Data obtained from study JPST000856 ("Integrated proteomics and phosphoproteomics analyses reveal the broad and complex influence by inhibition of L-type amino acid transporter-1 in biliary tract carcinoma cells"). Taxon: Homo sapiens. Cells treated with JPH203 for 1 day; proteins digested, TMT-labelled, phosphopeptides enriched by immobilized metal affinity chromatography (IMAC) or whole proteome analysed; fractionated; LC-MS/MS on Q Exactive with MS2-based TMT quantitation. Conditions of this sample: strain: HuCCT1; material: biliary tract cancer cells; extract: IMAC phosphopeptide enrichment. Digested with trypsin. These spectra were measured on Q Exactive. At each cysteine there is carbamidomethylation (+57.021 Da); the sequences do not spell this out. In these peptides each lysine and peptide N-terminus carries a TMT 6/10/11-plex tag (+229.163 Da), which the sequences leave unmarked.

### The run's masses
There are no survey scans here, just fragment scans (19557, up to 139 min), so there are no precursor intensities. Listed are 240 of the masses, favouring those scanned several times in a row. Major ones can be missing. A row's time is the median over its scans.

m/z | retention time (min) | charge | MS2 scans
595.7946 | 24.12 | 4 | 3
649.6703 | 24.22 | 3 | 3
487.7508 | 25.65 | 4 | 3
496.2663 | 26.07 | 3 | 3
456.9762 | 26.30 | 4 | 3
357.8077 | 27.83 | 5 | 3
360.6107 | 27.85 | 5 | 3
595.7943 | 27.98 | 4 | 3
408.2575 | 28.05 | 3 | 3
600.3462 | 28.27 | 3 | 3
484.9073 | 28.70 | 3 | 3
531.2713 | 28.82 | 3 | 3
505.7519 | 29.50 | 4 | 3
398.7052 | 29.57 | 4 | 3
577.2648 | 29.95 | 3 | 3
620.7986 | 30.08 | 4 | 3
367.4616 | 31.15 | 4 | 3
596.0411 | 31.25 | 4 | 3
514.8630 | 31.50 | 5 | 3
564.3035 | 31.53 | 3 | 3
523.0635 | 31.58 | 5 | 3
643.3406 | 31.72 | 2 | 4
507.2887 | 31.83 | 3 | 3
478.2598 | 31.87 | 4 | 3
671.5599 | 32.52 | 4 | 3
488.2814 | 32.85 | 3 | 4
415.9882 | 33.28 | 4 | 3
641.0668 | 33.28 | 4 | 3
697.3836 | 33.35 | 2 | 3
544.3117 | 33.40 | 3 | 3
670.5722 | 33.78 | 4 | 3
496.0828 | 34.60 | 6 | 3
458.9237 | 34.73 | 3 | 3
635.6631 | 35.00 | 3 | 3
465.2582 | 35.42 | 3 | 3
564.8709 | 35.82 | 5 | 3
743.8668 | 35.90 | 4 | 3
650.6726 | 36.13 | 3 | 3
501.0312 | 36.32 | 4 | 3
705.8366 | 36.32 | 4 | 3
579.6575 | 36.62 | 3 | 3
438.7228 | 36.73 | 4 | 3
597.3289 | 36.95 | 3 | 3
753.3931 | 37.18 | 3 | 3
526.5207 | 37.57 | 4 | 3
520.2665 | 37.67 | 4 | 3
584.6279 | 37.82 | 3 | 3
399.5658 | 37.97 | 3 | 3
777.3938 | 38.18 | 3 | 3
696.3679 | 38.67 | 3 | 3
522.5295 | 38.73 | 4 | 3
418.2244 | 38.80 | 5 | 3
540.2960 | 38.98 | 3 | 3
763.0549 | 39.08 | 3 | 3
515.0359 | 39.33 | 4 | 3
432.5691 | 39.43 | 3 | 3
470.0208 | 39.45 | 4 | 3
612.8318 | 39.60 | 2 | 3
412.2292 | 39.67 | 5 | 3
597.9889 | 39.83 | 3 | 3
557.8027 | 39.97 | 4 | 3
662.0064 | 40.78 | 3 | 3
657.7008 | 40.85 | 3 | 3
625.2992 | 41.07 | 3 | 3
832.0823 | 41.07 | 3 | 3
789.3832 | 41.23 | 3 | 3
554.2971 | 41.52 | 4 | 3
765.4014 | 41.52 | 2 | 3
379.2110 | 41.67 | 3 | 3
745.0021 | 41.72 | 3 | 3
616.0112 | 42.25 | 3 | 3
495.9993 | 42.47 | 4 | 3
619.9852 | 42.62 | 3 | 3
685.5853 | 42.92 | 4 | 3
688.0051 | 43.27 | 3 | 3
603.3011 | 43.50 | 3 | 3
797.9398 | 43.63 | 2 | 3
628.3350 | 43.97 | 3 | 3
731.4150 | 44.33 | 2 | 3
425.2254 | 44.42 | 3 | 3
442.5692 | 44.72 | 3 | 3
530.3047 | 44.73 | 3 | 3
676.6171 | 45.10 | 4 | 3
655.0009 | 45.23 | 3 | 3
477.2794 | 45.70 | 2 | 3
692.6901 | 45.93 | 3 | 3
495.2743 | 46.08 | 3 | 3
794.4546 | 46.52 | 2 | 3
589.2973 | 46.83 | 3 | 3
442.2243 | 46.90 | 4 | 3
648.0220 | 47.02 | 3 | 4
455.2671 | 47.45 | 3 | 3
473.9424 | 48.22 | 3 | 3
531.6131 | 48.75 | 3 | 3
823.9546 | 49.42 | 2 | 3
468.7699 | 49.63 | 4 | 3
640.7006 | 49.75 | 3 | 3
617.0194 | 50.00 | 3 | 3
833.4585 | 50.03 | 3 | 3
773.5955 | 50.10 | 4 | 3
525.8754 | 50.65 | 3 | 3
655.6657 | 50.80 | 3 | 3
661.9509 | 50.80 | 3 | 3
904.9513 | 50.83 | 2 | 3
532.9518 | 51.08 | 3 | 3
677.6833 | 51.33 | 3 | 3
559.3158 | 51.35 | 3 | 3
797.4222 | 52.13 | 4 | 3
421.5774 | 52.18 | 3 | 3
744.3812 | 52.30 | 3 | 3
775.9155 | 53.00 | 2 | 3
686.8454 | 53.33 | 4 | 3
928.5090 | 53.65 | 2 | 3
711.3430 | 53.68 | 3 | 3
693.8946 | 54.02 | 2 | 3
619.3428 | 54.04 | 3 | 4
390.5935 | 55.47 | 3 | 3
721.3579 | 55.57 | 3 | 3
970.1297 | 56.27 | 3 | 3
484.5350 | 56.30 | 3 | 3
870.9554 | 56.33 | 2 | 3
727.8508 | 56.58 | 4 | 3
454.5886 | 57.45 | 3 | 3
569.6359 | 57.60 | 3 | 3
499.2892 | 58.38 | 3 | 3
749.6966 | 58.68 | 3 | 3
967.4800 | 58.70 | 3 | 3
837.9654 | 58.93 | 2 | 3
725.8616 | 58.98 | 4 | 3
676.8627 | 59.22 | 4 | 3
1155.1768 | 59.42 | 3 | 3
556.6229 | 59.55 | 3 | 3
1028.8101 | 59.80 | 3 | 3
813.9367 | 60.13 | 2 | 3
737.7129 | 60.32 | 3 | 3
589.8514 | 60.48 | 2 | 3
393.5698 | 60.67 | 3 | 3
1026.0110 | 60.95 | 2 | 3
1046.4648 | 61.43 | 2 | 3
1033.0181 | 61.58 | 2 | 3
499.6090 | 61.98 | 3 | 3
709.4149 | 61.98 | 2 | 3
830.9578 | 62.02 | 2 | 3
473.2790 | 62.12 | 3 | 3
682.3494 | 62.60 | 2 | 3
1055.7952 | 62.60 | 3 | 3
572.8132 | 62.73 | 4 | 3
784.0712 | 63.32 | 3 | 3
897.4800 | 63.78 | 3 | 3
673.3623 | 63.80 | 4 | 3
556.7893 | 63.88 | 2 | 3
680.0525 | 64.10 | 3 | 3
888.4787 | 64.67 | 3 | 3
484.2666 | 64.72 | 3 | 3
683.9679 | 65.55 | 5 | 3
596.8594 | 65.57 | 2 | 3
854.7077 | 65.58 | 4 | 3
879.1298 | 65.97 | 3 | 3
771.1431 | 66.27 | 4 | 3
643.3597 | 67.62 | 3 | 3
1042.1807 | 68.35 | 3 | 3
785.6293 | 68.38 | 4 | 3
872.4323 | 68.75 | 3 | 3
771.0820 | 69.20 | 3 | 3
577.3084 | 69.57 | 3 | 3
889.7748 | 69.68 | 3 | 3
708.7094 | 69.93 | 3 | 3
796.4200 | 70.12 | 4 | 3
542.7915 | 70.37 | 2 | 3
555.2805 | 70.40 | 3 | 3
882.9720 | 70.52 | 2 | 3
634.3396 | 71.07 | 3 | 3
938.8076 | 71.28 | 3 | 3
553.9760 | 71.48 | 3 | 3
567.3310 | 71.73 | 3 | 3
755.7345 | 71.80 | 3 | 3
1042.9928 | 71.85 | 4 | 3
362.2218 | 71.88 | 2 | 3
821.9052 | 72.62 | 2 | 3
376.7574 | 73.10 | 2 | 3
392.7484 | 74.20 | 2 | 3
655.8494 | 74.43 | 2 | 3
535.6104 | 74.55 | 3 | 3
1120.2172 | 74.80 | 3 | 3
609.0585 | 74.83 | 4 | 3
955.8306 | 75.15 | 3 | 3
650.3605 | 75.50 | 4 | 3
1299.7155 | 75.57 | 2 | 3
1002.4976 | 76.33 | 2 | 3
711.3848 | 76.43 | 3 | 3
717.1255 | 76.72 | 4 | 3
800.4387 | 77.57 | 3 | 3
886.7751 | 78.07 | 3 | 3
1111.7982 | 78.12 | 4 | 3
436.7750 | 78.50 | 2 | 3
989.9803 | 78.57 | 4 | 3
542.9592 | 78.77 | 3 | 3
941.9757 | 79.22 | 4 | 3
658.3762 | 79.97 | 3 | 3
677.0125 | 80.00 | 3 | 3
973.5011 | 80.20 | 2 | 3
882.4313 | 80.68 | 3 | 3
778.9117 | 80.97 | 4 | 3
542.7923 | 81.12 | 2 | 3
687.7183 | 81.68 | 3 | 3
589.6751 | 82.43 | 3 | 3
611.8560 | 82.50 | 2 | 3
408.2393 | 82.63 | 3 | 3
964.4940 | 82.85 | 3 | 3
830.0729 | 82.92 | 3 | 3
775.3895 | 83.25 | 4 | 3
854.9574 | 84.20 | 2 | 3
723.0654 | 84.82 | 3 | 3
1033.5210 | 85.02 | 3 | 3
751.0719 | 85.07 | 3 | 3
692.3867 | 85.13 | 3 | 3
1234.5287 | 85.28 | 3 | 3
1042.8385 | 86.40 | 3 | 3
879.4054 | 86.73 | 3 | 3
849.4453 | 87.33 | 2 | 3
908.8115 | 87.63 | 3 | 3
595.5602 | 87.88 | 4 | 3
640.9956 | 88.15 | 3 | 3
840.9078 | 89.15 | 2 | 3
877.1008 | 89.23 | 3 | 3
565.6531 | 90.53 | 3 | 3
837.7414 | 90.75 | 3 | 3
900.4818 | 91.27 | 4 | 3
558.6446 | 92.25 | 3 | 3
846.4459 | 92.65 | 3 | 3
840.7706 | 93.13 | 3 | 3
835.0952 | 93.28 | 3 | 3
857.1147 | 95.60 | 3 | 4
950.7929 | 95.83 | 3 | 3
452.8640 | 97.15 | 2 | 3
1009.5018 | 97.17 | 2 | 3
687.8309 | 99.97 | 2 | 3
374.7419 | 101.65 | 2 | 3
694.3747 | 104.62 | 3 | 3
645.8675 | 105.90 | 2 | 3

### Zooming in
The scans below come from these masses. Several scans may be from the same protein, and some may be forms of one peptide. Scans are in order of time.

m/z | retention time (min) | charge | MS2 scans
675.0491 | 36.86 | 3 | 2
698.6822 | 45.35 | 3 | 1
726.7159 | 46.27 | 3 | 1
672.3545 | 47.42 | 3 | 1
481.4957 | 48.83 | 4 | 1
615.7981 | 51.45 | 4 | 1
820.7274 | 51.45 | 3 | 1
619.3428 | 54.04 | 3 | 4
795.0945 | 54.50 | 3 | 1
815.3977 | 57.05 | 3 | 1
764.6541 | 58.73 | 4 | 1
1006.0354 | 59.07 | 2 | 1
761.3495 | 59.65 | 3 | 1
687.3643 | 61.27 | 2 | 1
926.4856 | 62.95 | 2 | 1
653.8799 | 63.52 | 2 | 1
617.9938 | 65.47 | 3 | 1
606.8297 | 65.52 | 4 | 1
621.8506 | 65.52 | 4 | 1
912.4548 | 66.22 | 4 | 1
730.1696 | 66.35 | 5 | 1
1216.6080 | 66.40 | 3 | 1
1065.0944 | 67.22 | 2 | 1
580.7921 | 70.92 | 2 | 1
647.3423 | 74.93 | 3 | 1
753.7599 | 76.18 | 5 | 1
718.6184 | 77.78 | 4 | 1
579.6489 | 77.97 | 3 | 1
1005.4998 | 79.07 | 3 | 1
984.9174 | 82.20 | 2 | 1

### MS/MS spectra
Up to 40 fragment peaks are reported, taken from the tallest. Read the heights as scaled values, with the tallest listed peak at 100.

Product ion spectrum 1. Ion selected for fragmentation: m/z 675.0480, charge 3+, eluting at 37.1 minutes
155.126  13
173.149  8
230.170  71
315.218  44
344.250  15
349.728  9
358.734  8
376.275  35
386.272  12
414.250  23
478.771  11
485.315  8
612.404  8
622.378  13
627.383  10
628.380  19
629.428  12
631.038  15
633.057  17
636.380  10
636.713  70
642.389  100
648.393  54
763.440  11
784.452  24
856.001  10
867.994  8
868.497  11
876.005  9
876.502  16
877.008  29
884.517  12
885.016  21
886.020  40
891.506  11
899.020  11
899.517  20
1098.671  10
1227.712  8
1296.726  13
Explained peaks: {"642.389": "precursor-H3PO4+++", "230.170": "cleaved tag", "315.218": "y3++", "376.275": "y1", "414.250": "y5-H3PO4++", "1296.726": "b7-H3PO4", "629.428": "y3", "386.272": "b1", "478.771": "y6-H3PO4++", "1098.671": "b5", "349.728": "y4-H3PO4++", "612.404": "y3-NH3", "485.315": "b4++", "1227.712": "b6"}
Sequence: RKPEEES[Phospho]PRK [high, 99%]
Source protein: Nuclear autoantigenic sperm protein (NASP, P49321)

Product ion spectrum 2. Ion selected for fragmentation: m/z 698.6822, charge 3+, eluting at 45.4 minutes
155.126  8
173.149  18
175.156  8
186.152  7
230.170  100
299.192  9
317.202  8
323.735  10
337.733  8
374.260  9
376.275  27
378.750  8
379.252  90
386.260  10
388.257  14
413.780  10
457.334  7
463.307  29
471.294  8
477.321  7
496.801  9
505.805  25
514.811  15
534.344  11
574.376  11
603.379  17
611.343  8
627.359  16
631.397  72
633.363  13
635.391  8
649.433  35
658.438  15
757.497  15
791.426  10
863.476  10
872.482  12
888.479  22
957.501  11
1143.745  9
Explained peaks: {"230.170": "cleaved tag", "379.252": "b3-H3PO4++", "631.397": "y4", "463.307": "y2", "376.275": "y1", "888.479": "y6", "757.497": "b3-H3PO4", "534.344": "y3", "957.501": "y7-H3PO4", "791.426": "y5", "317.202": "b1", "471.294": "b5-H3PO4++", "337.733": "b2++"}
Sequence: SKT[Phospho]PSS[Phospho]PCPASK [fairly high, 90%] or SKTPS[Phospho]S[Phospho]PCPASK [very low, 5%]
Source protein: Inner centromere protein (INCENP, Q9NQS7)

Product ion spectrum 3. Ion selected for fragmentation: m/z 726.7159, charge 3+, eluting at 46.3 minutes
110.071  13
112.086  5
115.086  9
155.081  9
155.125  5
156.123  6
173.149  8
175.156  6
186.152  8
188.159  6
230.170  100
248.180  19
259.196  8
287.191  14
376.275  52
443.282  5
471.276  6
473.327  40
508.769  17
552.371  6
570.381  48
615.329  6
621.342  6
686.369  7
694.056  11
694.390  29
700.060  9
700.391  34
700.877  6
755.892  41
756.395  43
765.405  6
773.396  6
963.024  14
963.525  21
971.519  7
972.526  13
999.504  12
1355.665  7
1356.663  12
Explained peaks: {"230.170": "cleaved tag", "376.275": "y1", "570.381": "y3", "756.395": "b15-H3PO4++ iso1", "755.892": "b15-H3PO4++", "473.327": "y2", "508.769": "b9++", "287.191": "b1", "999.504": "b9-NH3", "694.056": "precursor-H3PO4+++", "155.081": "int(PG)", "259.196": "a1", "686.369": "b6", "773.396": "b7", "471.276": "b3", "615.329": "b5", "552.371": "y3-H2O", "443.282": "a3", "112.086": "R-NH3 immonium"}
Sequence: GPSGSASSRPGVSAT[Phospho]PPK [fairly high, 90%] or GPSGSASSRPGVS[Phospho]ATPPK [very low, 10%]
Source protein: Microtubule-associated protein 1S (MAP1S, Q66K74)

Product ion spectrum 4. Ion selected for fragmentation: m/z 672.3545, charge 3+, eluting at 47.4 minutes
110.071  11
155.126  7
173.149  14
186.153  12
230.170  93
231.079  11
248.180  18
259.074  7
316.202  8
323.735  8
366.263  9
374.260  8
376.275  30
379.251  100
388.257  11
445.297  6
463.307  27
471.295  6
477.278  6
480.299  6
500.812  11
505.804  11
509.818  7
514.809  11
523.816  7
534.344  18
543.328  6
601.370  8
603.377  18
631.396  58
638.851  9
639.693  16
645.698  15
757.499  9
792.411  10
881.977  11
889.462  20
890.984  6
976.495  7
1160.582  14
Explained peaks: {"379.251": "b3-H3PO4++", "230.170": "cleaved tag", "631.396": "y4", "376.275": "y1", "463.307": "y2", "534.344": "y3", "514.809": "b6-H3PO4++", "757.499": "b3-H3PO4", "316.202": "y4++", "471.295": "b5-H3PO4++", "445.297": "y2-H2O"}
Sequence: SKT[Phospho]PSSPCPASK isolated at M+1 [low, 60%] or SKTPSS[Phospho]PCPASK isolated at M+1 [very low, 25%] or SKTPS[Phospho]SPCPASK isolated at M+1 [very low, 5%] or S[Phospho]KTPSSPCPASK isolated at M+1 [very low, 5%]
Source protein: Inner centromere protein (INCENP, Q9NQS7)

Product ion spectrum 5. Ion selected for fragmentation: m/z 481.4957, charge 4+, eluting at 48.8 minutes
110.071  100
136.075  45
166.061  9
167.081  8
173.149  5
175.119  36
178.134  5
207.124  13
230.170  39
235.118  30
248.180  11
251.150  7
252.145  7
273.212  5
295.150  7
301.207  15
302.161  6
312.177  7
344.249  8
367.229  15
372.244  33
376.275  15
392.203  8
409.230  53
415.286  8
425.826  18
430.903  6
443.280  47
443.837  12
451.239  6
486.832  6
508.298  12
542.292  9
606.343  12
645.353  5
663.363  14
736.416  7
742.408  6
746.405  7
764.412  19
Explained peaks: {"110.071": "H immonium", "409.230": "y3", "443.280": "b3", "136.075": "Y immonium", "230.170": "cleaved tag", "175.119": "y1", "372.244": "b2", "235.118": "int(PH)", "764.412": "b6", "301.207": "b1", "663.363": "b5", "207.124": "int(PH-CO)", "508.298": "y4", "606.343": "b4", "542.292": "b9-H3PO4++", "392.203": "y3-NH3", "415.286": "a3", "344.249": "a2", "736.416": "a6", "312.177": "y2", "251.150": "int(HL)", "295.150": "y2-NH3", "746.405": "b6-H2O", "451.239": "b7++", "742.408": "y6", "645.353": "y5", "273.212": "a1"}
Sequence: AAAYGTHLS[Phospho]PHVPHR [high, 99%]
Source protein: Integrin beta-4 (ITGB4, P16144)

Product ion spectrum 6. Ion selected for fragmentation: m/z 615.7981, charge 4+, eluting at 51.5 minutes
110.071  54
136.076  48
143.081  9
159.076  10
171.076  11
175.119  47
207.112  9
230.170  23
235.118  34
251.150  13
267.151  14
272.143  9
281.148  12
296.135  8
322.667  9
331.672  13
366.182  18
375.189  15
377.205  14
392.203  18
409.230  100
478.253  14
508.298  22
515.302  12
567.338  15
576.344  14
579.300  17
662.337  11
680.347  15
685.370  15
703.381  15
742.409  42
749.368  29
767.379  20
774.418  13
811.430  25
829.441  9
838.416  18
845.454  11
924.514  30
Relative to scan 5, this peptide measures about 537.21 Da heavier. The peaks in common include that scan's y1, y3, y4 and y6. Moved by the same mass: that scan's b1 to 838.416 (b6 here).
Explained peaks: {"409.230": "y3", "110.071": "H immonium", "136.076": "Y immonium", "175.119": "y1", "742.409": "y6", "235.118": "int(PH)", "924.514": "y8-H3PO4", "749.368": "b5-H2O", "811.430": "y7-H3PO4", "230.170": "cleaved tag", "508.298": "y4", "767.379": "b5", "838.416": "b6", "392.203": "y3-NH3", "579.300": "b3", "680.347": "b4", "703.381": "b5-CH4SO", "377.205": "b1", "478.253": "b2", "251.150": "int(HL)", "774.418": "b6-CH4SO", "515.302": "b3-CH4SO", "662.337": "b4-H2O", "845.454": "b7-CH4SO", "159.076": "int(SA)", "143.081": "int(AA)", "296.135": "int(GTH)"}
Sequence: M[Oxidation]TTTSAAAYGTHLS[Phospho]PHVPHR [fairly high, 95%]
Source protein: Integrin beta-4 (ITGB4, P16144)

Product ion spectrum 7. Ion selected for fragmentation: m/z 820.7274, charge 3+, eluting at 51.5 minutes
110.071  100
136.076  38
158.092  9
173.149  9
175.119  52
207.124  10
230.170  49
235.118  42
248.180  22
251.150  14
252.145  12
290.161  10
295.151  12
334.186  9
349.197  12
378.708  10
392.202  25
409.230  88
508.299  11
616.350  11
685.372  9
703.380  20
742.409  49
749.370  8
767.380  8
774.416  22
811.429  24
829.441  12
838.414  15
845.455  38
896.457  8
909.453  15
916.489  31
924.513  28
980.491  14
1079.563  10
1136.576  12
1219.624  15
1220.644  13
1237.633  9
The same neutral mass as scan 6, in a different charge state and at about the same time. Recurring here: that scan's b5, b6, y1, y3, y4 and y6.
Explained peaks: {"110.071": "H immonium", "409.230": "y3", "175.119": "y1", "742.409": "y6", "230.170": "cleaved tag", "235.118": "int(PH)", "845.455": "b7-CH4SO", "136.076": "Y immonium", "916.489": "b8-CH4SO", "924.513": "y8-H3PO4", "392.202": "y3-NH3", "811.429": "y7-H3PO4", "774.416": "b6-CH4SO", "703.380": "b5-CH4SO", "909.453": "b7", "838.414": "b6", "251.150": "int(HL)", "980.491": "b8", "1136.576": "b10-CH4SO", "295.151": "y2-NH3", "508.299": "y4", "616.350": "b4-CH4SO", "207.124": "int(PH-CO)", "334.186": "int(PHV)", "158.092": "y1-NH3", "749.370": "b5-H2O", "767.380": "b5"}
Sequence: M[Oxidation]TTTSAAAYGTHLS[Phospho]PHVPHR [fairly high, 95%]
Source protein: Integrin beta-4 (ITGB4, P16144)

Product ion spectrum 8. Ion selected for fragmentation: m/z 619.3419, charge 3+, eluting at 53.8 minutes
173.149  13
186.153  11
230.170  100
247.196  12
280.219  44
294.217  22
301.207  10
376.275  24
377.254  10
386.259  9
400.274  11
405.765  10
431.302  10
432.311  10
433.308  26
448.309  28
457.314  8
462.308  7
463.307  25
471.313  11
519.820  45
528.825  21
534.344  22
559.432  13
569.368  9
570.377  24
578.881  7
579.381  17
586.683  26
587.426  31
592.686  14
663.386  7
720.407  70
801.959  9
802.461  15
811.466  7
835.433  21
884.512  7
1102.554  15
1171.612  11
Explained peaks: {"230.170": "cleaved tag", "720.407": "y5", "587.426": "b1", "463.307": "y2", "376.275": "y1", "294.217": "b1++", "534.344": "y3", "559.432": "a1", "405.765": "b4-H3PO4++", "377.254": "b3-H3PO4++", "462.308": "b5-H3PO4++", "663.386": "y4"}
Sequence: KPS[Phospho]GLNGEASK isolated at M+1 [very low, 30%] or another sequence or form [medium, 70%]
Source protein: CD44 antigen (CD44, P16070), if the peptide is right

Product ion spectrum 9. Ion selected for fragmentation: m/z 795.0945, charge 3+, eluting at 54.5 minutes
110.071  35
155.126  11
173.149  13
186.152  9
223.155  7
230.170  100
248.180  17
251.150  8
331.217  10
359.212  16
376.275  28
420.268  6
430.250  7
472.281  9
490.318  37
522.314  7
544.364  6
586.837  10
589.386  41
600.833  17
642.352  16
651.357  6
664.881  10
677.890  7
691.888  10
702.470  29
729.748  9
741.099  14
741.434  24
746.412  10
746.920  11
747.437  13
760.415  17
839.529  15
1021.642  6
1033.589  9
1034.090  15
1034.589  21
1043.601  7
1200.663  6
Explained peaks: {"230.170": "cleaved tag", "589.386": "y3", "490.318": "y2", "110.071": "H immonium", "702.470": "y4", "376.275": "y1", "600.833": "b7-H3PO4++", "359.212": "b1", "839.529": "y5", "331.217": "a1", "472.281": "b5-H3PO4++", "430.250": "b2", "1200.663": "b7-H3PO4", "420.268": "y5++"}
Sequence: EASKS[Phospho]QEM[Oxidation]VHLVNK [low, 55%] or EAS[Phospho]KSQEM[Oxidation]VHLVNK [low, 40%]
Source protein: CD44 antigen (CD44, P16070)

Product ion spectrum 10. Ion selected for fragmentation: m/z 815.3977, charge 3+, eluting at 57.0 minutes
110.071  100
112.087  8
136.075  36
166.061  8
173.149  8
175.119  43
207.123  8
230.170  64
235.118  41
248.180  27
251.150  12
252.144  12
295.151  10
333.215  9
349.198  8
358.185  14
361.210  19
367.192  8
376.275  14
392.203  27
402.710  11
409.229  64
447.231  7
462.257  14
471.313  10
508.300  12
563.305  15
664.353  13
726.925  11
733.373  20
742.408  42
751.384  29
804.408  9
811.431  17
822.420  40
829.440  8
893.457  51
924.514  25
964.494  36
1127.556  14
Against scan 7, this peptide measures about 15.99 Da lighter. The peaks in common include that scan's y1, y3, y4 and y6. Moved by the same mass: that scan's b5 to 751.384, b6 to 822.420, b7 to 893.457, b8 to 964.494.
Explained peaks: {"110.071": "H immonium", "230.170": "cleaved tag", "409.229": "y3", "893.457": "b7", "175.119": "y1", "742.408": "y6", "235.118": "int(PH)", "822.420": "b6", "136.075": "Y immonium", "964.494": "b8", "751.384": "b5", "392.203": "y3-NH3", "924.514": "y8-H3PO4", "733.373": "b5-H2O", "361.210": "b1", "811.431": "y7-H3PO4", "563.305": "b3", "462.257": "b2", "1127.556": "b9", "664.353": "b4", "508.300": "y4", "251.150": "int(HL)", "295.151": "y2-NH3", "333.215": "a1", "804.408": "b6-H2O", "207.123": "int(PH-CO)", "112.087": "R-NH3 immonium"}
Sequence: MTTTSAAAYGTHLS[Phospho]PHVPHR [high, 98%]
Source protein: Integrin beta-4 (ITGB4, P16144)

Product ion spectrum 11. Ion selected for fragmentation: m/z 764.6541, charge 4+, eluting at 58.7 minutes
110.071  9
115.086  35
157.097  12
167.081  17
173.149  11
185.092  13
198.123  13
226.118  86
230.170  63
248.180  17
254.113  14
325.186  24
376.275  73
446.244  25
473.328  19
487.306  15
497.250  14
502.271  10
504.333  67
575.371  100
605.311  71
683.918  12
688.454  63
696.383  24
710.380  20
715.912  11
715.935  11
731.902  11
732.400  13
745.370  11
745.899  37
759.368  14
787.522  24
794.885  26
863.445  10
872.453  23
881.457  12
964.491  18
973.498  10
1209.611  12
Explained peaks: {"575.371": "y3", "226.118": "int(PQ)", "376.275": "y1", "605.311": "b9-H3PO4++", "504.333": "y2", "230.170": "cleaved tag", "688.454": "y4", "745.899": "b12-H3PO4++", "794.885": "b12++", "446.244": "b2", "325.186": "int(PQV)", "787.522": "y5", "710.380": "b11-H3PO4++", "167.081": "int(PS-H2O)", "487.306": "y2-NH3", "759.368": "b11++", "198.123": "int(PQ-CO)", "185.092": "int(PS)", "1209.611": "b9-H3PO4", "881.457": "b15-H3PO4++", "157.097": "int(PS-CO)", "973.498": "b17-H3PO4++", "502.271": "b7++", "110.071": "H immonium"}
Sequence: TDSQSVRHS[Phospho]PIAPSSPSPQVLAQK [medium, 80%] or TDS[Phospho]QSVRHSPIAPSSPSPQVLAQK [very low, 10%]
Source protein: Inner centromere protein (INCENP, Q9NQS7)

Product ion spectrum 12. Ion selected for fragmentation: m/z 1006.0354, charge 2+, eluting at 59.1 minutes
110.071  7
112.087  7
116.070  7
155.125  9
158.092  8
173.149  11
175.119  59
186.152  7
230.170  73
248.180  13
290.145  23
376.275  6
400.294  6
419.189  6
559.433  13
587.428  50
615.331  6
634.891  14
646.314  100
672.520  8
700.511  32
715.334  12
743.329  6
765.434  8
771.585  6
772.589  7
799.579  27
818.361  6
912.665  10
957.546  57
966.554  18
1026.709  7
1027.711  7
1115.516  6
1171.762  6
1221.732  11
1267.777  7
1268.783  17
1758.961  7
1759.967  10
Explained peaks: {"646.314": "y6", "230.170": "cleaved tag", "175.119": "y1", "587.428": "b1", "700.511": "b2", "799.579": "b3", "290.145": "y2", "559.433": "a1", "912.665": "b4", "672.520": "a2", "158.092": "y1-NH3", "1027.711": "b5 iso1", "112.087": "R-NH3 immonium", "1026.709": "b5", "1267.777": "b8-H3PO4", "771.585": "a3", "419.189": "y3", "743.329": "y7-H2O", "818.361": "y8"}
Sequence: KLVINS[Phospho]GN[Deamidated]GAVEDR [fairly high, 90%]
Source protein: CD44 antigen (CD44, P16070)

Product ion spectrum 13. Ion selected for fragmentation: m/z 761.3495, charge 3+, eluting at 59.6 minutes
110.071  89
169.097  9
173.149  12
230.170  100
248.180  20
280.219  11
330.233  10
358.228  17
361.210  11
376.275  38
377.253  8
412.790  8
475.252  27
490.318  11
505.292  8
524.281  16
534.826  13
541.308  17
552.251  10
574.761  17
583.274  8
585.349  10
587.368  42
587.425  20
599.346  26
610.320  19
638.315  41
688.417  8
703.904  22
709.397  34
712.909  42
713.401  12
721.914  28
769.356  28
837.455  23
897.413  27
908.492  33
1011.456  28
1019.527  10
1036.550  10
Explained peaks: {"230.170": "cleaved tag", "110.071": "H immonium", "638.315": "b3", "709.397": "y7-H3PO4", "908.492": "y10-H3PO4", "1011.456": "b6", "769.356": "b4", "475.252": "b2", "897.413": "b5", "837.455": "y9-H3PO4", "610.320": "a3", "574.761": "b7++", "541.308": "y5-H3PO4", "361.210": "b1", "1036.550": "y11-H3PO4", "169.097": "int(AP)"}
Sequence: MNYMQNHQAGAPAPS[Phospho]LSR [low, 55%] or MNYMQNHQAGAPAPSLS[Phospho]R [low, 45%]
Source protein: Chromodomain-helicase-DNA-binding protein 8 (CHD8, Q9HCK8)

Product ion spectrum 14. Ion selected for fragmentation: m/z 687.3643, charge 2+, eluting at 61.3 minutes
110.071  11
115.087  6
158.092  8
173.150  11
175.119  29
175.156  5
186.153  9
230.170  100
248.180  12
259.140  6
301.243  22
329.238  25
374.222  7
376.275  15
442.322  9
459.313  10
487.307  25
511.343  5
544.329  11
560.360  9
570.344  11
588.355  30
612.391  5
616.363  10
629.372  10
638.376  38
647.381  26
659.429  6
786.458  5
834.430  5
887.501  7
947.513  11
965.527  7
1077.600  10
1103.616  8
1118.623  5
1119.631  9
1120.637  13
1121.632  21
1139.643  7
Explained peaks: {"230.170": "cleaved tag", "638.376": "precursor-H3PO4++", "175.119": "y1", "329.238": "b1", "301.243": "a1", "947.513": "y9-H3PO4", "442.322": "b2", "158.092": "y1-NH3", "887.501": "b7-H3PO4", "259.140": "y2-NH3", "834.430": "y8-H3PO4", "612.391": "b4-H3PO4", "511.343": "b3-H3PO4", "786.458": "b6-H3PO4"}
Sequence: VLS[Phospho]TSSTLTR [medium, 70%] or VLSTSS[Phospho]TLTR [very low, 10%] or VLST[Phospho]SSTLTR [very low, 10%] or VLSTS[Phospho]STLTR [very low, 5%]
Source protein: Integrin beta-4 (ITGB4, P16144)

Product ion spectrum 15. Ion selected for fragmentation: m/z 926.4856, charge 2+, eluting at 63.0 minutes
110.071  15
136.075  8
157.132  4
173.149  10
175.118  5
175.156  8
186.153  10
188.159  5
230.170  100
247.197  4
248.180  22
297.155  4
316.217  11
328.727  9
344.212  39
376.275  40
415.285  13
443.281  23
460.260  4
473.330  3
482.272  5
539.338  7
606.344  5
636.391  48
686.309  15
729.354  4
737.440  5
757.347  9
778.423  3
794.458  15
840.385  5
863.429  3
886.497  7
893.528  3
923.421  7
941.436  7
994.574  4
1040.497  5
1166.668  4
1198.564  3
Explained peaks: {"230.170": "cleaved tag", "636.391": "y3", "376.275": "y1", "344.212": "b1", "443.281": "b2", "686.309": "b3", "794.458": "y5", "415.285": "a2", "316.217": "a1", "757.347": "b4", "136.075": "Y immonium", "941.436": "b6-H2O", "539.338": "y2", "840.385": "b5-H2O", "1040.497": "b7-H2O", "737.440": "y4", "994.574": "y7", "1166.668": "y9", "729.354": "a4", "893.528": "y6", "1198.564": "b9-H2O"}
Sequence: NVY[Phospho]ATTVGTPYK [high, 99%]
Source protein: Golgin subfamily A member 4 (GOLGA4, Q13439)

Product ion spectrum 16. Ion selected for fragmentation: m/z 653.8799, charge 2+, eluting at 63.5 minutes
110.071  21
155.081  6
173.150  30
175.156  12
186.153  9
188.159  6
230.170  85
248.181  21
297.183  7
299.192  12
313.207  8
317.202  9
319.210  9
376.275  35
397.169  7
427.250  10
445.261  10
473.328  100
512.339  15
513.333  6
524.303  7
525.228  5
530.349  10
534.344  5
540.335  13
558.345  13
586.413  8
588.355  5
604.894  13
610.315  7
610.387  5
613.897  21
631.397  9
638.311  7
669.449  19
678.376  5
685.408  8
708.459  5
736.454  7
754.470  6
Explained peaks: {"473.328": "y2", "230.170": "cleaved tag", "376.275": "y1", "669.449": "y4", "540.335": "b4-H3PO4", "604.894": "precursor-H3PO4++", "427.250": "b3-H3PO4", "397.169": "b1", "736.454": "b6-H3PO4", "638.311": "b4", "610.315": "a4", "525.228": "b3"}
Sequence: S[Phospho]AGLPVPK [high, 99%]
Source protein: Neuron navigator 2 (NAV2, Q8IVL1)

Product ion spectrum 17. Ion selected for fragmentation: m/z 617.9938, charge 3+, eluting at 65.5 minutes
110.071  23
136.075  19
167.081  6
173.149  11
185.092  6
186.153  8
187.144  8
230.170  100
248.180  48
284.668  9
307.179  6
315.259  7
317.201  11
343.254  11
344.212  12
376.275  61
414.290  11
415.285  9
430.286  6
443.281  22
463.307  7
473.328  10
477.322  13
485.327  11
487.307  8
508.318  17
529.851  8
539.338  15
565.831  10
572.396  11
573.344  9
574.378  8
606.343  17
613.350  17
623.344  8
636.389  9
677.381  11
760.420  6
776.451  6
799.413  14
Same neutral mass as scan 15, at another charge, but 3 min later. A modification may sit on another residue here, which would move the fragments between the two sites. Shared peaks include that scan's b1, b2, y1, y2 and y3.
Explained peaks: {"230.170": "cleaved tag", "376.275": "y1", "443.281": "b2", "136.075": "Y immonium", "606.343": "b3", "539.338": "y2", "344.212": "b1", "677.381": "b4", "636.389": "y3", "415.285": "a2", "776.451": "y5-H3PO4", "760.420": "b5-H2O"}
Sequence: NVYATTVGT[Phospho]PYK [medium, 70%] or NVYAT[Phospho]TVGTPYK [very low, 20%] or NVYATT[Phospho]VGTPYK [very low, 10%]
Source protein: Golgin subfamily A member 4 (GOLGA4, Q13439)

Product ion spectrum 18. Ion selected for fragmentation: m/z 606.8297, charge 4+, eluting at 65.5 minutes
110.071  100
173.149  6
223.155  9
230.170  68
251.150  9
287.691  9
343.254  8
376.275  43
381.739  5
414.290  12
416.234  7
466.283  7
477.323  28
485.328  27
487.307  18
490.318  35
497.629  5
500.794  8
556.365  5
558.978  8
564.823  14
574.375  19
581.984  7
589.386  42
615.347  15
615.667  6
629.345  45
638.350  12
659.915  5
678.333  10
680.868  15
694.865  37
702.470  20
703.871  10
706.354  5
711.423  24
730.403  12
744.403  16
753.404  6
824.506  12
Explained peaks: {"110.071": "H immonium", "230.170": "cleaved tag", "629.345": "b8-H3PO4++", "376.275": "y1", "589.386": "y3", "694.865": "b9-H3PO4++", "490.318": "y2", "702.470": "y4", "744.403": "b10-H3PO4++", "564.823": "b7-H3PO4++", "678.333": "b8++", "251.150": "int(HL)", "223.155": "int(HL-CO)", "500.794": "b6-H3PO4++", "416.234": "b2", "466.283": "b5++"}
Sequence: GEASKS[Phospho]QEMVHLVNK [fairly high, 85%] or GEAS[Phospho]KSQEMVHLVNK [very low, 15%]
Source protein: CD44 antigen (CD44, P16070)

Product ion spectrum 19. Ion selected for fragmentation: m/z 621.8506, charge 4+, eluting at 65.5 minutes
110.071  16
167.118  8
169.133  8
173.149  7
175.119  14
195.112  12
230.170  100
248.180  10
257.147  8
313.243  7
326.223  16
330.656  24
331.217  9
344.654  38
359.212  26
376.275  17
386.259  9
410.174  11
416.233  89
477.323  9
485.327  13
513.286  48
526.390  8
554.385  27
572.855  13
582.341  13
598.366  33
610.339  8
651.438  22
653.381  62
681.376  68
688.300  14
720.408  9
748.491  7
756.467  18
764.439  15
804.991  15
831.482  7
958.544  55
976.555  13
Explained peaks: {"230.170": "cleaved tag", "416.233": "b2", "681.376": "b5", "653.381": "a5", "958.544": "y9-H3PO4", "513.286": "b3", "598.366": "y5", "554.385": "int(PVK)", "359.212": "b1", "651.438": "int(PPVK)", "756.467": "y12-H3PO4++", "764.439": "y7-H3PO4", "804.991": "y13-H3PO4++", "688.300": "int(PS[Phospho]PVNI)", "175.119": "y1", "582.341": "a4", "195.112": "int(PP)", "331.217": "a1", "167.118": "int(PP-CO)", "610.339": "b4", "748.491": "int(PPPVK)"}
Sequence: EGPPAPPPVKPPPS[Phospho]PVNIR [high, 99%]
Source protein: WAS/WASL-interacting protein family member 2 (WIPF2, Q8TF74)

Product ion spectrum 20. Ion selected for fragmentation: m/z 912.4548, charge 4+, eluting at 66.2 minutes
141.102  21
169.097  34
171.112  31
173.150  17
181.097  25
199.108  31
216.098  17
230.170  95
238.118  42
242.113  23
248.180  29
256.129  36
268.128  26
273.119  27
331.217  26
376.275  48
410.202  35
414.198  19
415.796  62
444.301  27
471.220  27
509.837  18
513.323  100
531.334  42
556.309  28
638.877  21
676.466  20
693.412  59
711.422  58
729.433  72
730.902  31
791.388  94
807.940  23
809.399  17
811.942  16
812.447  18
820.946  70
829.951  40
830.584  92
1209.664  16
Explained peaks: {"513.323": "b3-H2O", "230.170": "cleaved tag", "791.388": "b5-H2O", "830.584": "y3", "415.796": "y3++", "711.422": "b5-H3PO4", "376.275": "y1", "531.334": "b3", "238.118": "int(PAS-H2O)", "829.951": "y11-H3PO4++", "256.129": "int(PAS)", "169.097": "int(PA)", "199.108": "int(PT)", "171.112": "int(GI)", "730.902": "y9-H3PO4++", "444.301": "b2", "273.119": "int(SQG)", "471.220": "int(PTSQG)", "331.217": "b1", "181.097": "int(PT-H2O)", "141.102": "int(PA-CO)", "638.877": "y7++", "414.198": "int(PTSQ)", "509.837": "y5++", "809.399": "b5", "216.098": "int(SQ)", "1209.664": "b11-H3PO4"}
Sequence: TLSPT[Phospho]PASATAPTSQGIPTS[Phospho]DEESTPKK [very low, 30%] or TLS[Phospho]PTPASATAPTSQGIPTS[Phospho]DEESTPKK [very low, 25%] or TLSPTPAS[Phospho]ATAPTSQGIPTS[Phospho]DEESTPKK [very low, 15%] or another sequence or form [very low, 30%]
Source protein: Inner centromere protein (INCENP, Q9NQS7), if the peptide is right

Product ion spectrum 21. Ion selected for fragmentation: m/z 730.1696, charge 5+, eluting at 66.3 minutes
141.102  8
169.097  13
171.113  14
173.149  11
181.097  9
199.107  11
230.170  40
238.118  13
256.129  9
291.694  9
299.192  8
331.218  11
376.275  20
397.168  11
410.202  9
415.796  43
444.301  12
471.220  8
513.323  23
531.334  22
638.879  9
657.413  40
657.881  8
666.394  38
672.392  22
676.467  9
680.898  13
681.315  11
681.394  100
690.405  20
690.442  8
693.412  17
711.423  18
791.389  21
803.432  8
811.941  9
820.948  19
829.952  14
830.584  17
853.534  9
Explained peaks: {"415.796": "y3++", "230.170": "cleaved tag", "513.323": "b3-H2O", "531.334": "b3", "791.389": "b5-H2O", "376.275": "y1", "711.423": "b5-H3PO4", "830.584": "y3", "829.952": "y11-H3PO4++", "238.118": "int(PAS-H2O)", "444.301": "b2", "331.218": "b1", "256.129": "int(PAS)", "638.879": "y7++", "471.220": "int(PTSQG)"}
Sequence: TLSPT[Phospho]PASATAPTSQGIPTS[Phospho]DEESTPKK [very low, 20%] or TLSPT[Phospho]PASATAPTSQGIPT[Phospho]SDEESTPKK [very low, 20%] or TLSPT[Phospho]PASATAPTSQGIPTSDEEST[Phospho]PKK [very low, 10%] or TLS[Phospho]PTPASATAPTSQGIPTS[Phospho]DEESTPKK [very low, 10%] or another sequence or form [low, 40%]
Source protein: Inner centromere protein (INCENP, Q9NQS7), if the peptide is right

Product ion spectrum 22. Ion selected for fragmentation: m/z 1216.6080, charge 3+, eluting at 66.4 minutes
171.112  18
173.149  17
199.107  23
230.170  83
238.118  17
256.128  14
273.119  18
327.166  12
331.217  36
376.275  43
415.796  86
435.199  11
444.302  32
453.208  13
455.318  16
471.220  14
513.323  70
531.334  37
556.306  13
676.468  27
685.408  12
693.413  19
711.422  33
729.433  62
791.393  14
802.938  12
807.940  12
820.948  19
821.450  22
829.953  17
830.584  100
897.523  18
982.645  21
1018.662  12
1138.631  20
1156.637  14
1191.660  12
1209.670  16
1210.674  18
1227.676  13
Explained peaks: {"830.584": "y3", "415.796": "y3++", "230.170": "cleaved tag", "513.323": "b3-H2O", "729.433": "b5", "376.275": "y1", "531.334": "b3", "331.217": "b1", "711.422": "b5-H2O", "444.302": "b2", "199.107": "int(PT)", "1138.631": "b10-H2O", "897.523": "b7", "171.112": "int(GI)", "1210.674": "b11-H2O iso1", "829.953": "y11-H3PO4++", "238.118": "int(PAS-H2O)", "1209.670": "b11-H2O", "455.318": "int(PK)", "256.128": "int(PAS)", "1156.637": "b10", "1227.676": "b11", "327.166": "int(PASA)", "1018.662": "y5"}
Sequence: TLSPTPASATAPTS[Phospho]QGIPTS[Phospho]DEESTPKK isolated at M+1 [very low, 30%] or TLSPTPASATAPTS[Phospho]QGIPT[Phospho]SDEESTPKK isolated at M+1 [very low, 20%] or TLSPTPASATAPT[Phospho]SQGIPTS[Phospho]DEESTPKK isolated at M+1 [very low, 20%] or TLSPTPASATAPT[Phospho]SQGIPT[Phospho]SDEESTPKK isolated at M+1 [very low, 15%] or another sequence or form [very low, 15%]
Source protein: Inner centromere protein (INCENP, Q9NQS7)

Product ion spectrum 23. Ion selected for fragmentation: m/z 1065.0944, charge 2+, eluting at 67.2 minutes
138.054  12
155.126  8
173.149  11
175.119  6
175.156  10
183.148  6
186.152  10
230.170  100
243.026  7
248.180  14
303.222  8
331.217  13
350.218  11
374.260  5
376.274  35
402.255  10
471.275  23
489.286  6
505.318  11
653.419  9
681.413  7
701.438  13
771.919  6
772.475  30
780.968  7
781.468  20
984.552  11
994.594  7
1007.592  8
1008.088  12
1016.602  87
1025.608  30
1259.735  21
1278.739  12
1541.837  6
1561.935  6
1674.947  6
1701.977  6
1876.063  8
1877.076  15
Explained peaks: {"230.170": "cleaved tag", "376.274": "y1", "772.475": "y5", "471.275": "b3-H3PO4", "1259.735": "b10-H3PO4", "701.438": "y4", "331.217": "b1", "505.318": "y2", "984.552": "y7", "402.255": "b2", "303.222": "a1", "681.413": "b5-H3PO4", "780.968": "y12++", "374.260": "a2"}
Sequence: TAS[Phospho]PLPLRPDAPVEK [high, 99%]
Source protein: Chromodomain-helicase-DNA-binding protein 8 (CHD8, Q9HCK8)

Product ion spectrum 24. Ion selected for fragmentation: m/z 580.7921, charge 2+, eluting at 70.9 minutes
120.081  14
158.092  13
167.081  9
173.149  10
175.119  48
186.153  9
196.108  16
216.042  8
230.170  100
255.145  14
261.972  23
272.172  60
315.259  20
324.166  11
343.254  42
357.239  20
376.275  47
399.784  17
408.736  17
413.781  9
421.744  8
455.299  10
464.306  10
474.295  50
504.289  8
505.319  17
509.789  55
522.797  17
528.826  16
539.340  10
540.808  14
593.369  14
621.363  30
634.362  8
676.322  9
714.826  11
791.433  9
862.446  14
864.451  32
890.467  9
Explained peaks: {"230.170": "cleaved tag", "272.172": "y2", "474.295": "b2", "175.119": "y1", "343.254": "b1", "621.363": "b3", "315.259": "a1", "120.081": "F immonium", "255.145": "y2-NH3", "593.369": "a3", "158.092": "y1-NH3", "791.433": "b5-H3PO4"}
Sequence: LMFTS[Phospho]PR [fairly high, 95%]
Source protein: Golgin subfamily A member 4 (GOLGA4, Q13439)

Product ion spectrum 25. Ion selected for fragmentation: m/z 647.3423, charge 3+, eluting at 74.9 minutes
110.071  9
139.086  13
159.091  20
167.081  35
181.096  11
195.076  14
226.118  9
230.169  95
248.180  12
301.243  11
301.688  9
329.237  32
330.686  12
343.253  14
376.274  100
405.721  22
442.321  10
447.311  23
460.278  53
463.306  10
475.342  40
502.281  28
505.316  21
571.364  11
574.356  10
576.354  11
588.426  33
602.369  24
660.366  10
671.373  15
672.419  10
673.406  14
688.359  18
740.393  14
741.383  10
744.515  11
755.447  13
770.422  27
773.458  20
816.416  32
Explained peaks: {"376.274": "y1", "230.169": "cleaved tag", "447.311": "y2", "773.458": "b5", "673.406": "y4", "343.253": "b1", "755.447": "b5-H2O", "571.364": "b3", "576.354": "y3", "442.321": "b2"}
Sequence: LVETTMVPS[Phospho]PEAK [high, 99%]
Source protein: Nuclear factor erythroid 2-related factor 2 (NFE2L2, Q16236)

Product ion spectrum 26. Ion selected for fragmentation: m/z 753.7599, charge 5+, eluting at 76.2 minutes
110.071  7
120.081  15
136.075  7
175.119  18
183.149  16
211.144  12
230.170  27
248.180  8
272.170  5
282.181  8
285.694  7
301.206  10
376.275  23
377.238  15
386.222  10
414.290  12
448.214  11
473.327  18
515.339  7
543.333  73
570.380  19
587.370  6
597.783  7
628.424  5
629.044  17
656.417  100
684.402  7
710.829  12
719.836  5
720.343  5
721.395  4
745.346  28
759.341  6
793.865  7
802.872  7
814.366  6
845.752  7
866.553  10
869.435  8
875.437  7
Explained peaks: {"656.417": "b4", "543.333": "b3", "745.346": "y7", "230.170": "cleaved tag", "175.119": "y1", "183.149": "int(LP-CO)", "710.829": "y13-H3PO4++", "414.290": "b2", "211.144": "int(LP)", "448.214": "y4", "301.206": "b1", "866.553": "b6", "282.181": "int(PLA)", "515.339": "a3", "110.071": "H immonium", "597.783": "y11-H3PO4++", "802.872": "y15-H3PO4++", "814.366": "y8-H3PO4", "628.424": "a4"}
Sequence: ALELPLAAS[Phospho]SIPRPRT[Phospho]PSPESHRS[Phospho]PAEGSER [very low, 25%] or ALELPLAASS[Phospho]IPRPRT[Phospho]PSPESHRS[Phospho]PAEGSER [very low, 20%] or ALELPLAASSIPRPRT[Phospho]PS[Phospho]PESHRS[Phospho]PAEGSER [very low, 10%] or ALELPLAAS[Phospho]SIPRPRTPS[Phospho]PESHRS[Phospho]PAEGSER [very low, 10%] or another sequence or form [very low, 35%]
Source protein: Microtubule-associated protein 1S (MAP1S, Q66K74), if the peptide is right

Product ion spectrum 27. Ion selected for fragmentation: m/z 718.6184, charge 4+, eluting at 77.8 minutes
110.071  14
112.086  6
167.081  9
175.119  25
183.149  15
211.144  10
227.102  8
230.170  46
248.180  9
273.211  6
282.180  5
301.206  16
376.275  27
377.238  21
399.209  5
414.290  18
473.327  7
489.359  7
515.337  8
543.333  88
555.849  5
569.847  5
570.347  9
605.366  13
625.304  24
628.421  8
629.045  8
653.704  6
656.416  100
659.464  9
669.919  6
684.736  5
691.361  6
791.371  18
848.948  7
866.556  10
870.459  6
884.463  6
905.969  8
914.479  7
Explained peaks: {"656.416": "b4", "543.333": "b3", "230.170": "cleaved tag", "175.119": "y1", "625.304": "y5", "414.290": "b2", "791.371": "y7-H3PO4", "301.206": "b1", "183.149": "int(LP-CO)", "110.071": "H immonium", "211.144": "int(LP)", "866.556": "b6", "628.421": "a4", "515.337": "a3", "227.102": "int(PE)", "112.086": "R-NH3 immonium", "273.211": "a1", "399.209": "y3", "282.180": "int(PLA)"}
Sequence: ALELPLAASSIPRPRT[Phospho]PS[Phospho]PESHR [low, 55%] or ALELPLAAS[Phospho]SIPRPRTPS[Phospho]PESHR [very low, 15%] or ALELPLAASS[Phospho]IPRPRTPS[Phospho]PESHR [very low, 10%] or another sequence or form [very low, 20%]
Source protein: Microtubule-associated protein 1S (MAP1S, Q66K74)

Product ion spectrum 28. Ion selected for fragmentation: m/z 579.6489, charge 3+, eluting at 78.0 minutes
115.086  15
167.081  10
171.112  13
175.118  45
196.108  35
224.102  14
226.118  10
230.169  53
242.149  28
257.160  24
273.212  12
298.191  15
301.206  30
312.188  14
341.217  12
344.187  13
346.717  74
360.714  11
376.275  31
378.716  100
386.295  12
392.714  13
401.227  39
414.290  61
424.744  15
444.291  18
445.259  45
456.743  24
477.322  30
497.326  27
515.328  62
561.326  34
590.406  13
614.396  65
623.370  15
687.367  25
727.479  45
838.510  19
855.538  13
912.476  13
Explained peaks: {"614.396": "y6", "515.328": "y5", "414.290": "b2", "230.169": "cleaved tag", "727.479": "y7", "175.118": "y1", "561.326": "b3", "301.206": "b1", "242.149": "int(QL)", "497.326": "b3-CH4SO", "687.367": "b5-H3PO4", "257.160": "y2-NH3", "838.510": "y8-NH3", "444.291": "y4", "171.112": "int(VA)", "855.538": "y8", "912.476": "b7-H3PO4", "273.212": "a1", "386.295": "a2", "341.217": "int(QLV)", "226.118": "int(PQ)"}
Sequence: ALM[Oxidation]GS[Phospho]PQLVAAVVR [high, 99%]
Source protein: Junction plakoglobin (JUP, P14923)

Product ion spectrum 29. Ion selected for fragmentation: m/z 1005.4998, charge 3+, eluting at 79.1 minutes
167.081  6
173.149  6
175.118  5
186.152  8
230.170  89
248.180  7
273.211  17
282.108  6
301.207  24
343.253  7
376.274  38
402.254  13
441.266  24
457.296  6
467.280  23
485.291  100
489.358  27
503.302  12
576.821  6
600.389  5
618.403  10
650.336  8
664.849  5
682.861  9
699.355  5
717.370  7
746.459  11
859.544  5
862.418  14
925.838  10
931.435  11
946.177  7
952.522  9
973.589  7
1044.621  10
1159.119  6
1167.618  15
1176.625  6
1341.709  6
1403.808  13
Explained peaks: {"485.291": "b3-H2O", "230.170": "cleaved tag", "376.274": "y1", "489.358": "y2", "301.207": "b1", "273.211": "a1", "402.254": "b2", "503.302": "b3", "746.459": "y4", "618.403": "y3", "1044.621": "y7", "682.861": "b11++", "650.336": "int(PPNQGR)", "973.589": "y6", "717.370": "b12-H3PO4++", "576.821": "b9++", "859.544": "y5", "600.389": "y3-H2O"}
Sequence: ATTPPNQGRPDS[Phospho]PVY[Phospho]ANLQELK [high, 98%]
Source protein: Rho GTPase-activating protein 12 (ARHGAP12, Q8IWW6)

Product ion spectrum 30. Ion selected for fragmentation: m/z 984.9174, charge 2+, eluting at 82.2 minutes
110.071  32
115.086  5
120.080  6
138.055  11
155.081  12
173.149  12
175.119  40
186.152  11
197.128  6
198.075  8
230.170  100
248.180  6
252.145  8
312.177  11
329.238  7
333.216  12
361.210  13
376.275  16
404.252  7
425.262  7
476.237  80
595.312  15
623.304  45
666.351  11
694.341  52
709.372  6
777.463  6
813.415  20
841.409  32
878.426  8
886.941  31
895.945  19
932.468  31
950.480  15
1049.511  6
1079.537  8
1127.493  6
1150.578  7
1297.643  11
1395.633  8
Explained peaks: {"230.170": "cleaved tag", "476.237": "b2", "694.341": "b4", "623.304": "b3", "175.119": "y1", "110.071": "H immonium", "841.409": "b5", "813.415": "a5", "595.312": "a3", "361.210": "b1", "333.216": "a1", "155.081": "int(PG)", "666.351": "a4", "312.177": "y2", "425.262": "y3", "709.372": "y6-H3PO4", "120.080": "F immonium"}
Sequence: MDFAFPGS[Phospho]TNS[Phospho]LHR [low, 60%] or MDFAFPGS[Phospho]T[Phospho]NSLHR [very low, 35%]
Source protein: Integrin beta-4 (ITGB4, P16144)

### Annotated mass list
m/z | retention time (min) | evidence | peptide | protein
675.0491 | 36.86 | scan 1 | RKPEEES[Phospho]PRK | NASP
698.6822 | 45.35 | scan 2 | SKT[Phospho]PSS[Phospho]PCPASK (site uncertain) | INCENP
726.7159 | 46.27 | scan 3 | GPSGSASSRPGVSAT[Phospho]PPK (site uncertain) | MAP1S
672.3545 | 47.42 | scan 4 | SKT[Phospho]PSSPCPASK isolated at M+1 (site uncertain) | INCENP
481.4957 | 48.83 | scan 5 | AAAYGTHLS[Phospho]PHVPHR | ITGB4
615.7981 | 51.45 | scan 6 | M[Oxidation]TTTSAAAYGTHLS[Phospho]PHVPHR | ITGB4
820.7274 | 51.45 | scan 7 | M[Oxidation]TTTSAAAYGTHLS[Phospho]PHVPHR | ITGB4
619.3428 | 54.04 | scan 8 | KPS[Phospho]GLNGEASK isolated at M+1 (only a guess) | CD44, if the peptide is right
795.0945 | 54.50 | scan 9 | EASKS[Phospho]QEM[Oxidation]VHLVNK (site uncertain) | CD44
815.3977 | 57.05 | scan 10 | MTTTSAAAYGTHLS[Phospho]PHVPHR | ITGB4
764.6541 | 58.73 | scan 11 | TDSQSVRHS[Phospho]PIAPSSPSPQVLAQK (site uncertain) | INCENP
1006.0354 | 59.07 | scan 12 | KLVINS[Phospho]GN[Deamidated]GAVEDR | CD44
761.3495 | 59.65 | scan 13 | MNYMQNHQAGAPAPS[Phospho]LSR (site uncertain) | CHD8
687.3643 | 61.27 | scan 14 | VLS[Phospho]TSSTLTR (site uncertain) | ITGB4
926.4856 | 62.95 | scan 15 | NVY[Phospho]ATTVGTPYK | GOLGA4
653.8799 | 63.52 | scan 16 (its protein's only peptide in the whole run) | S[Phospho]AGLPVPK | NAV2 (rests on one peptide)
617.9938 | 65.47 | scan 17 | NVYATTVGT[Phospho]PYK (site uncertain) | GOLGA4
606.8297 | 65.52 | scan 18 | GEASKS[Phospho]QEMVHLVNK (site uncertain) | CD44
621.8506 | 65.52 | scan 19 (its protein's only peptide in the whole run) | EGPPAPPPVKPPPS[Phospho]PVNIR | WIPF2 (rests on one peptide)
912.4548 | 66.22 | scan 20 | TLSPT[Phospho]PASATAPTSQGIPTS[Phospho]DEESTPKK (only a guess) | INCENP, if the peptide is right
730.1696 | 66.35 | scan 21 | TLSPT[Phospho]PASATAPTSQGIPTS[Phospho]DEESTPKK (only a guess) | INCENP, if the peptide is right
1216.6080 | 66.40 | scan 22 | TLSPTPASATAPTS[Phospho]QGIPTS[Phospho]DEESTPKK isolated at M+1 (site uncertain) | INCENP
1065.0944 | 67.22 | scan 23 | TAS[Phospho]PLPLRPDAPVEK | CHD8
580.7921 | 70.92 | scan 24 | LMFTS[Phospho]PR | GOLGA4
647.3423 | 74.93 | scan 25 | LVETTMVPS[Phospho]PEAK | NFE2L2
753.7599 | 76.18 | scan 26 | ALELPLAAS[Phospho]SIPRPRT[Phospho]PSPESHRS[Phospho]PAEGSER (only a guess) | MAP1S, if the peptide is right
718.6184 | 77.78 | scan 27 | ALELPLAASSIPRPRT[Phospho]PS[Phospho]PESHR (site uncertain) | MAP1S
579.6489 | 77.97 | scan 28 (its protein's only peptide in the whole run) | ALM[Oxidation]GS[Phospho]PQLVAAVVR | JUP (rests on one peptide)
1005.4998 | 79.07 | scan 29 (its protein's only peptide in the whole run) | ATTPPNQGRPDS[Phospho]PVY[Phospho]ANLQELK | ARHGAP12 (rests on one peptide)
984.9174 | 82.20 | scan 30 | MDFAFPGS[Phospho]TNS[Phospho]LHR (site uncertain) | ITGB4

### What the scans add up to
- Scans 2, 4, 11 and 22: 3 peptides of Inner centromere protein (INCENP, Q9NQS7). These scans cover residues 195-222, 298-321 and 476-487 of its 918 residues. Scans 20 and 21 may belong here too.
- Scans 3 and 27: 2 peptides of Microtubule-associated protein 1S (MAP1S, Q66K74). These scans cover residues 623-645 and 927-944 of its 1059 residues. Scan 26 may belong here too.
- Scans 5, 6, 7, 10, 14 and 30: 4 peptides of Integrin beta-4 (ITGB4, P16144). These scans cover residues 1447-1490 of its 1822 residues.
- Scans 9, 12 and 18: 3 peptides of CD44 antigen (CD44, P16070). These scans cover residues 681-694 and 701-715 of its 742 residues. Scan 8 may belong here too.
- Scans 13 and 23: 2 peptides of Chromodomain-helicase-DNA-binding protein 8 (CHD8, Q9HCK8). These scans cover residues 1962-1979 and 1993-2007 of its 2581 residues.
- Scans 15, 17 and 24: 2 peptides of Golgin subfamily A member 4 (GOLGA4, Q13439). These scans cover residues 2146-2157 and 2220-2226 of its 2230 residues.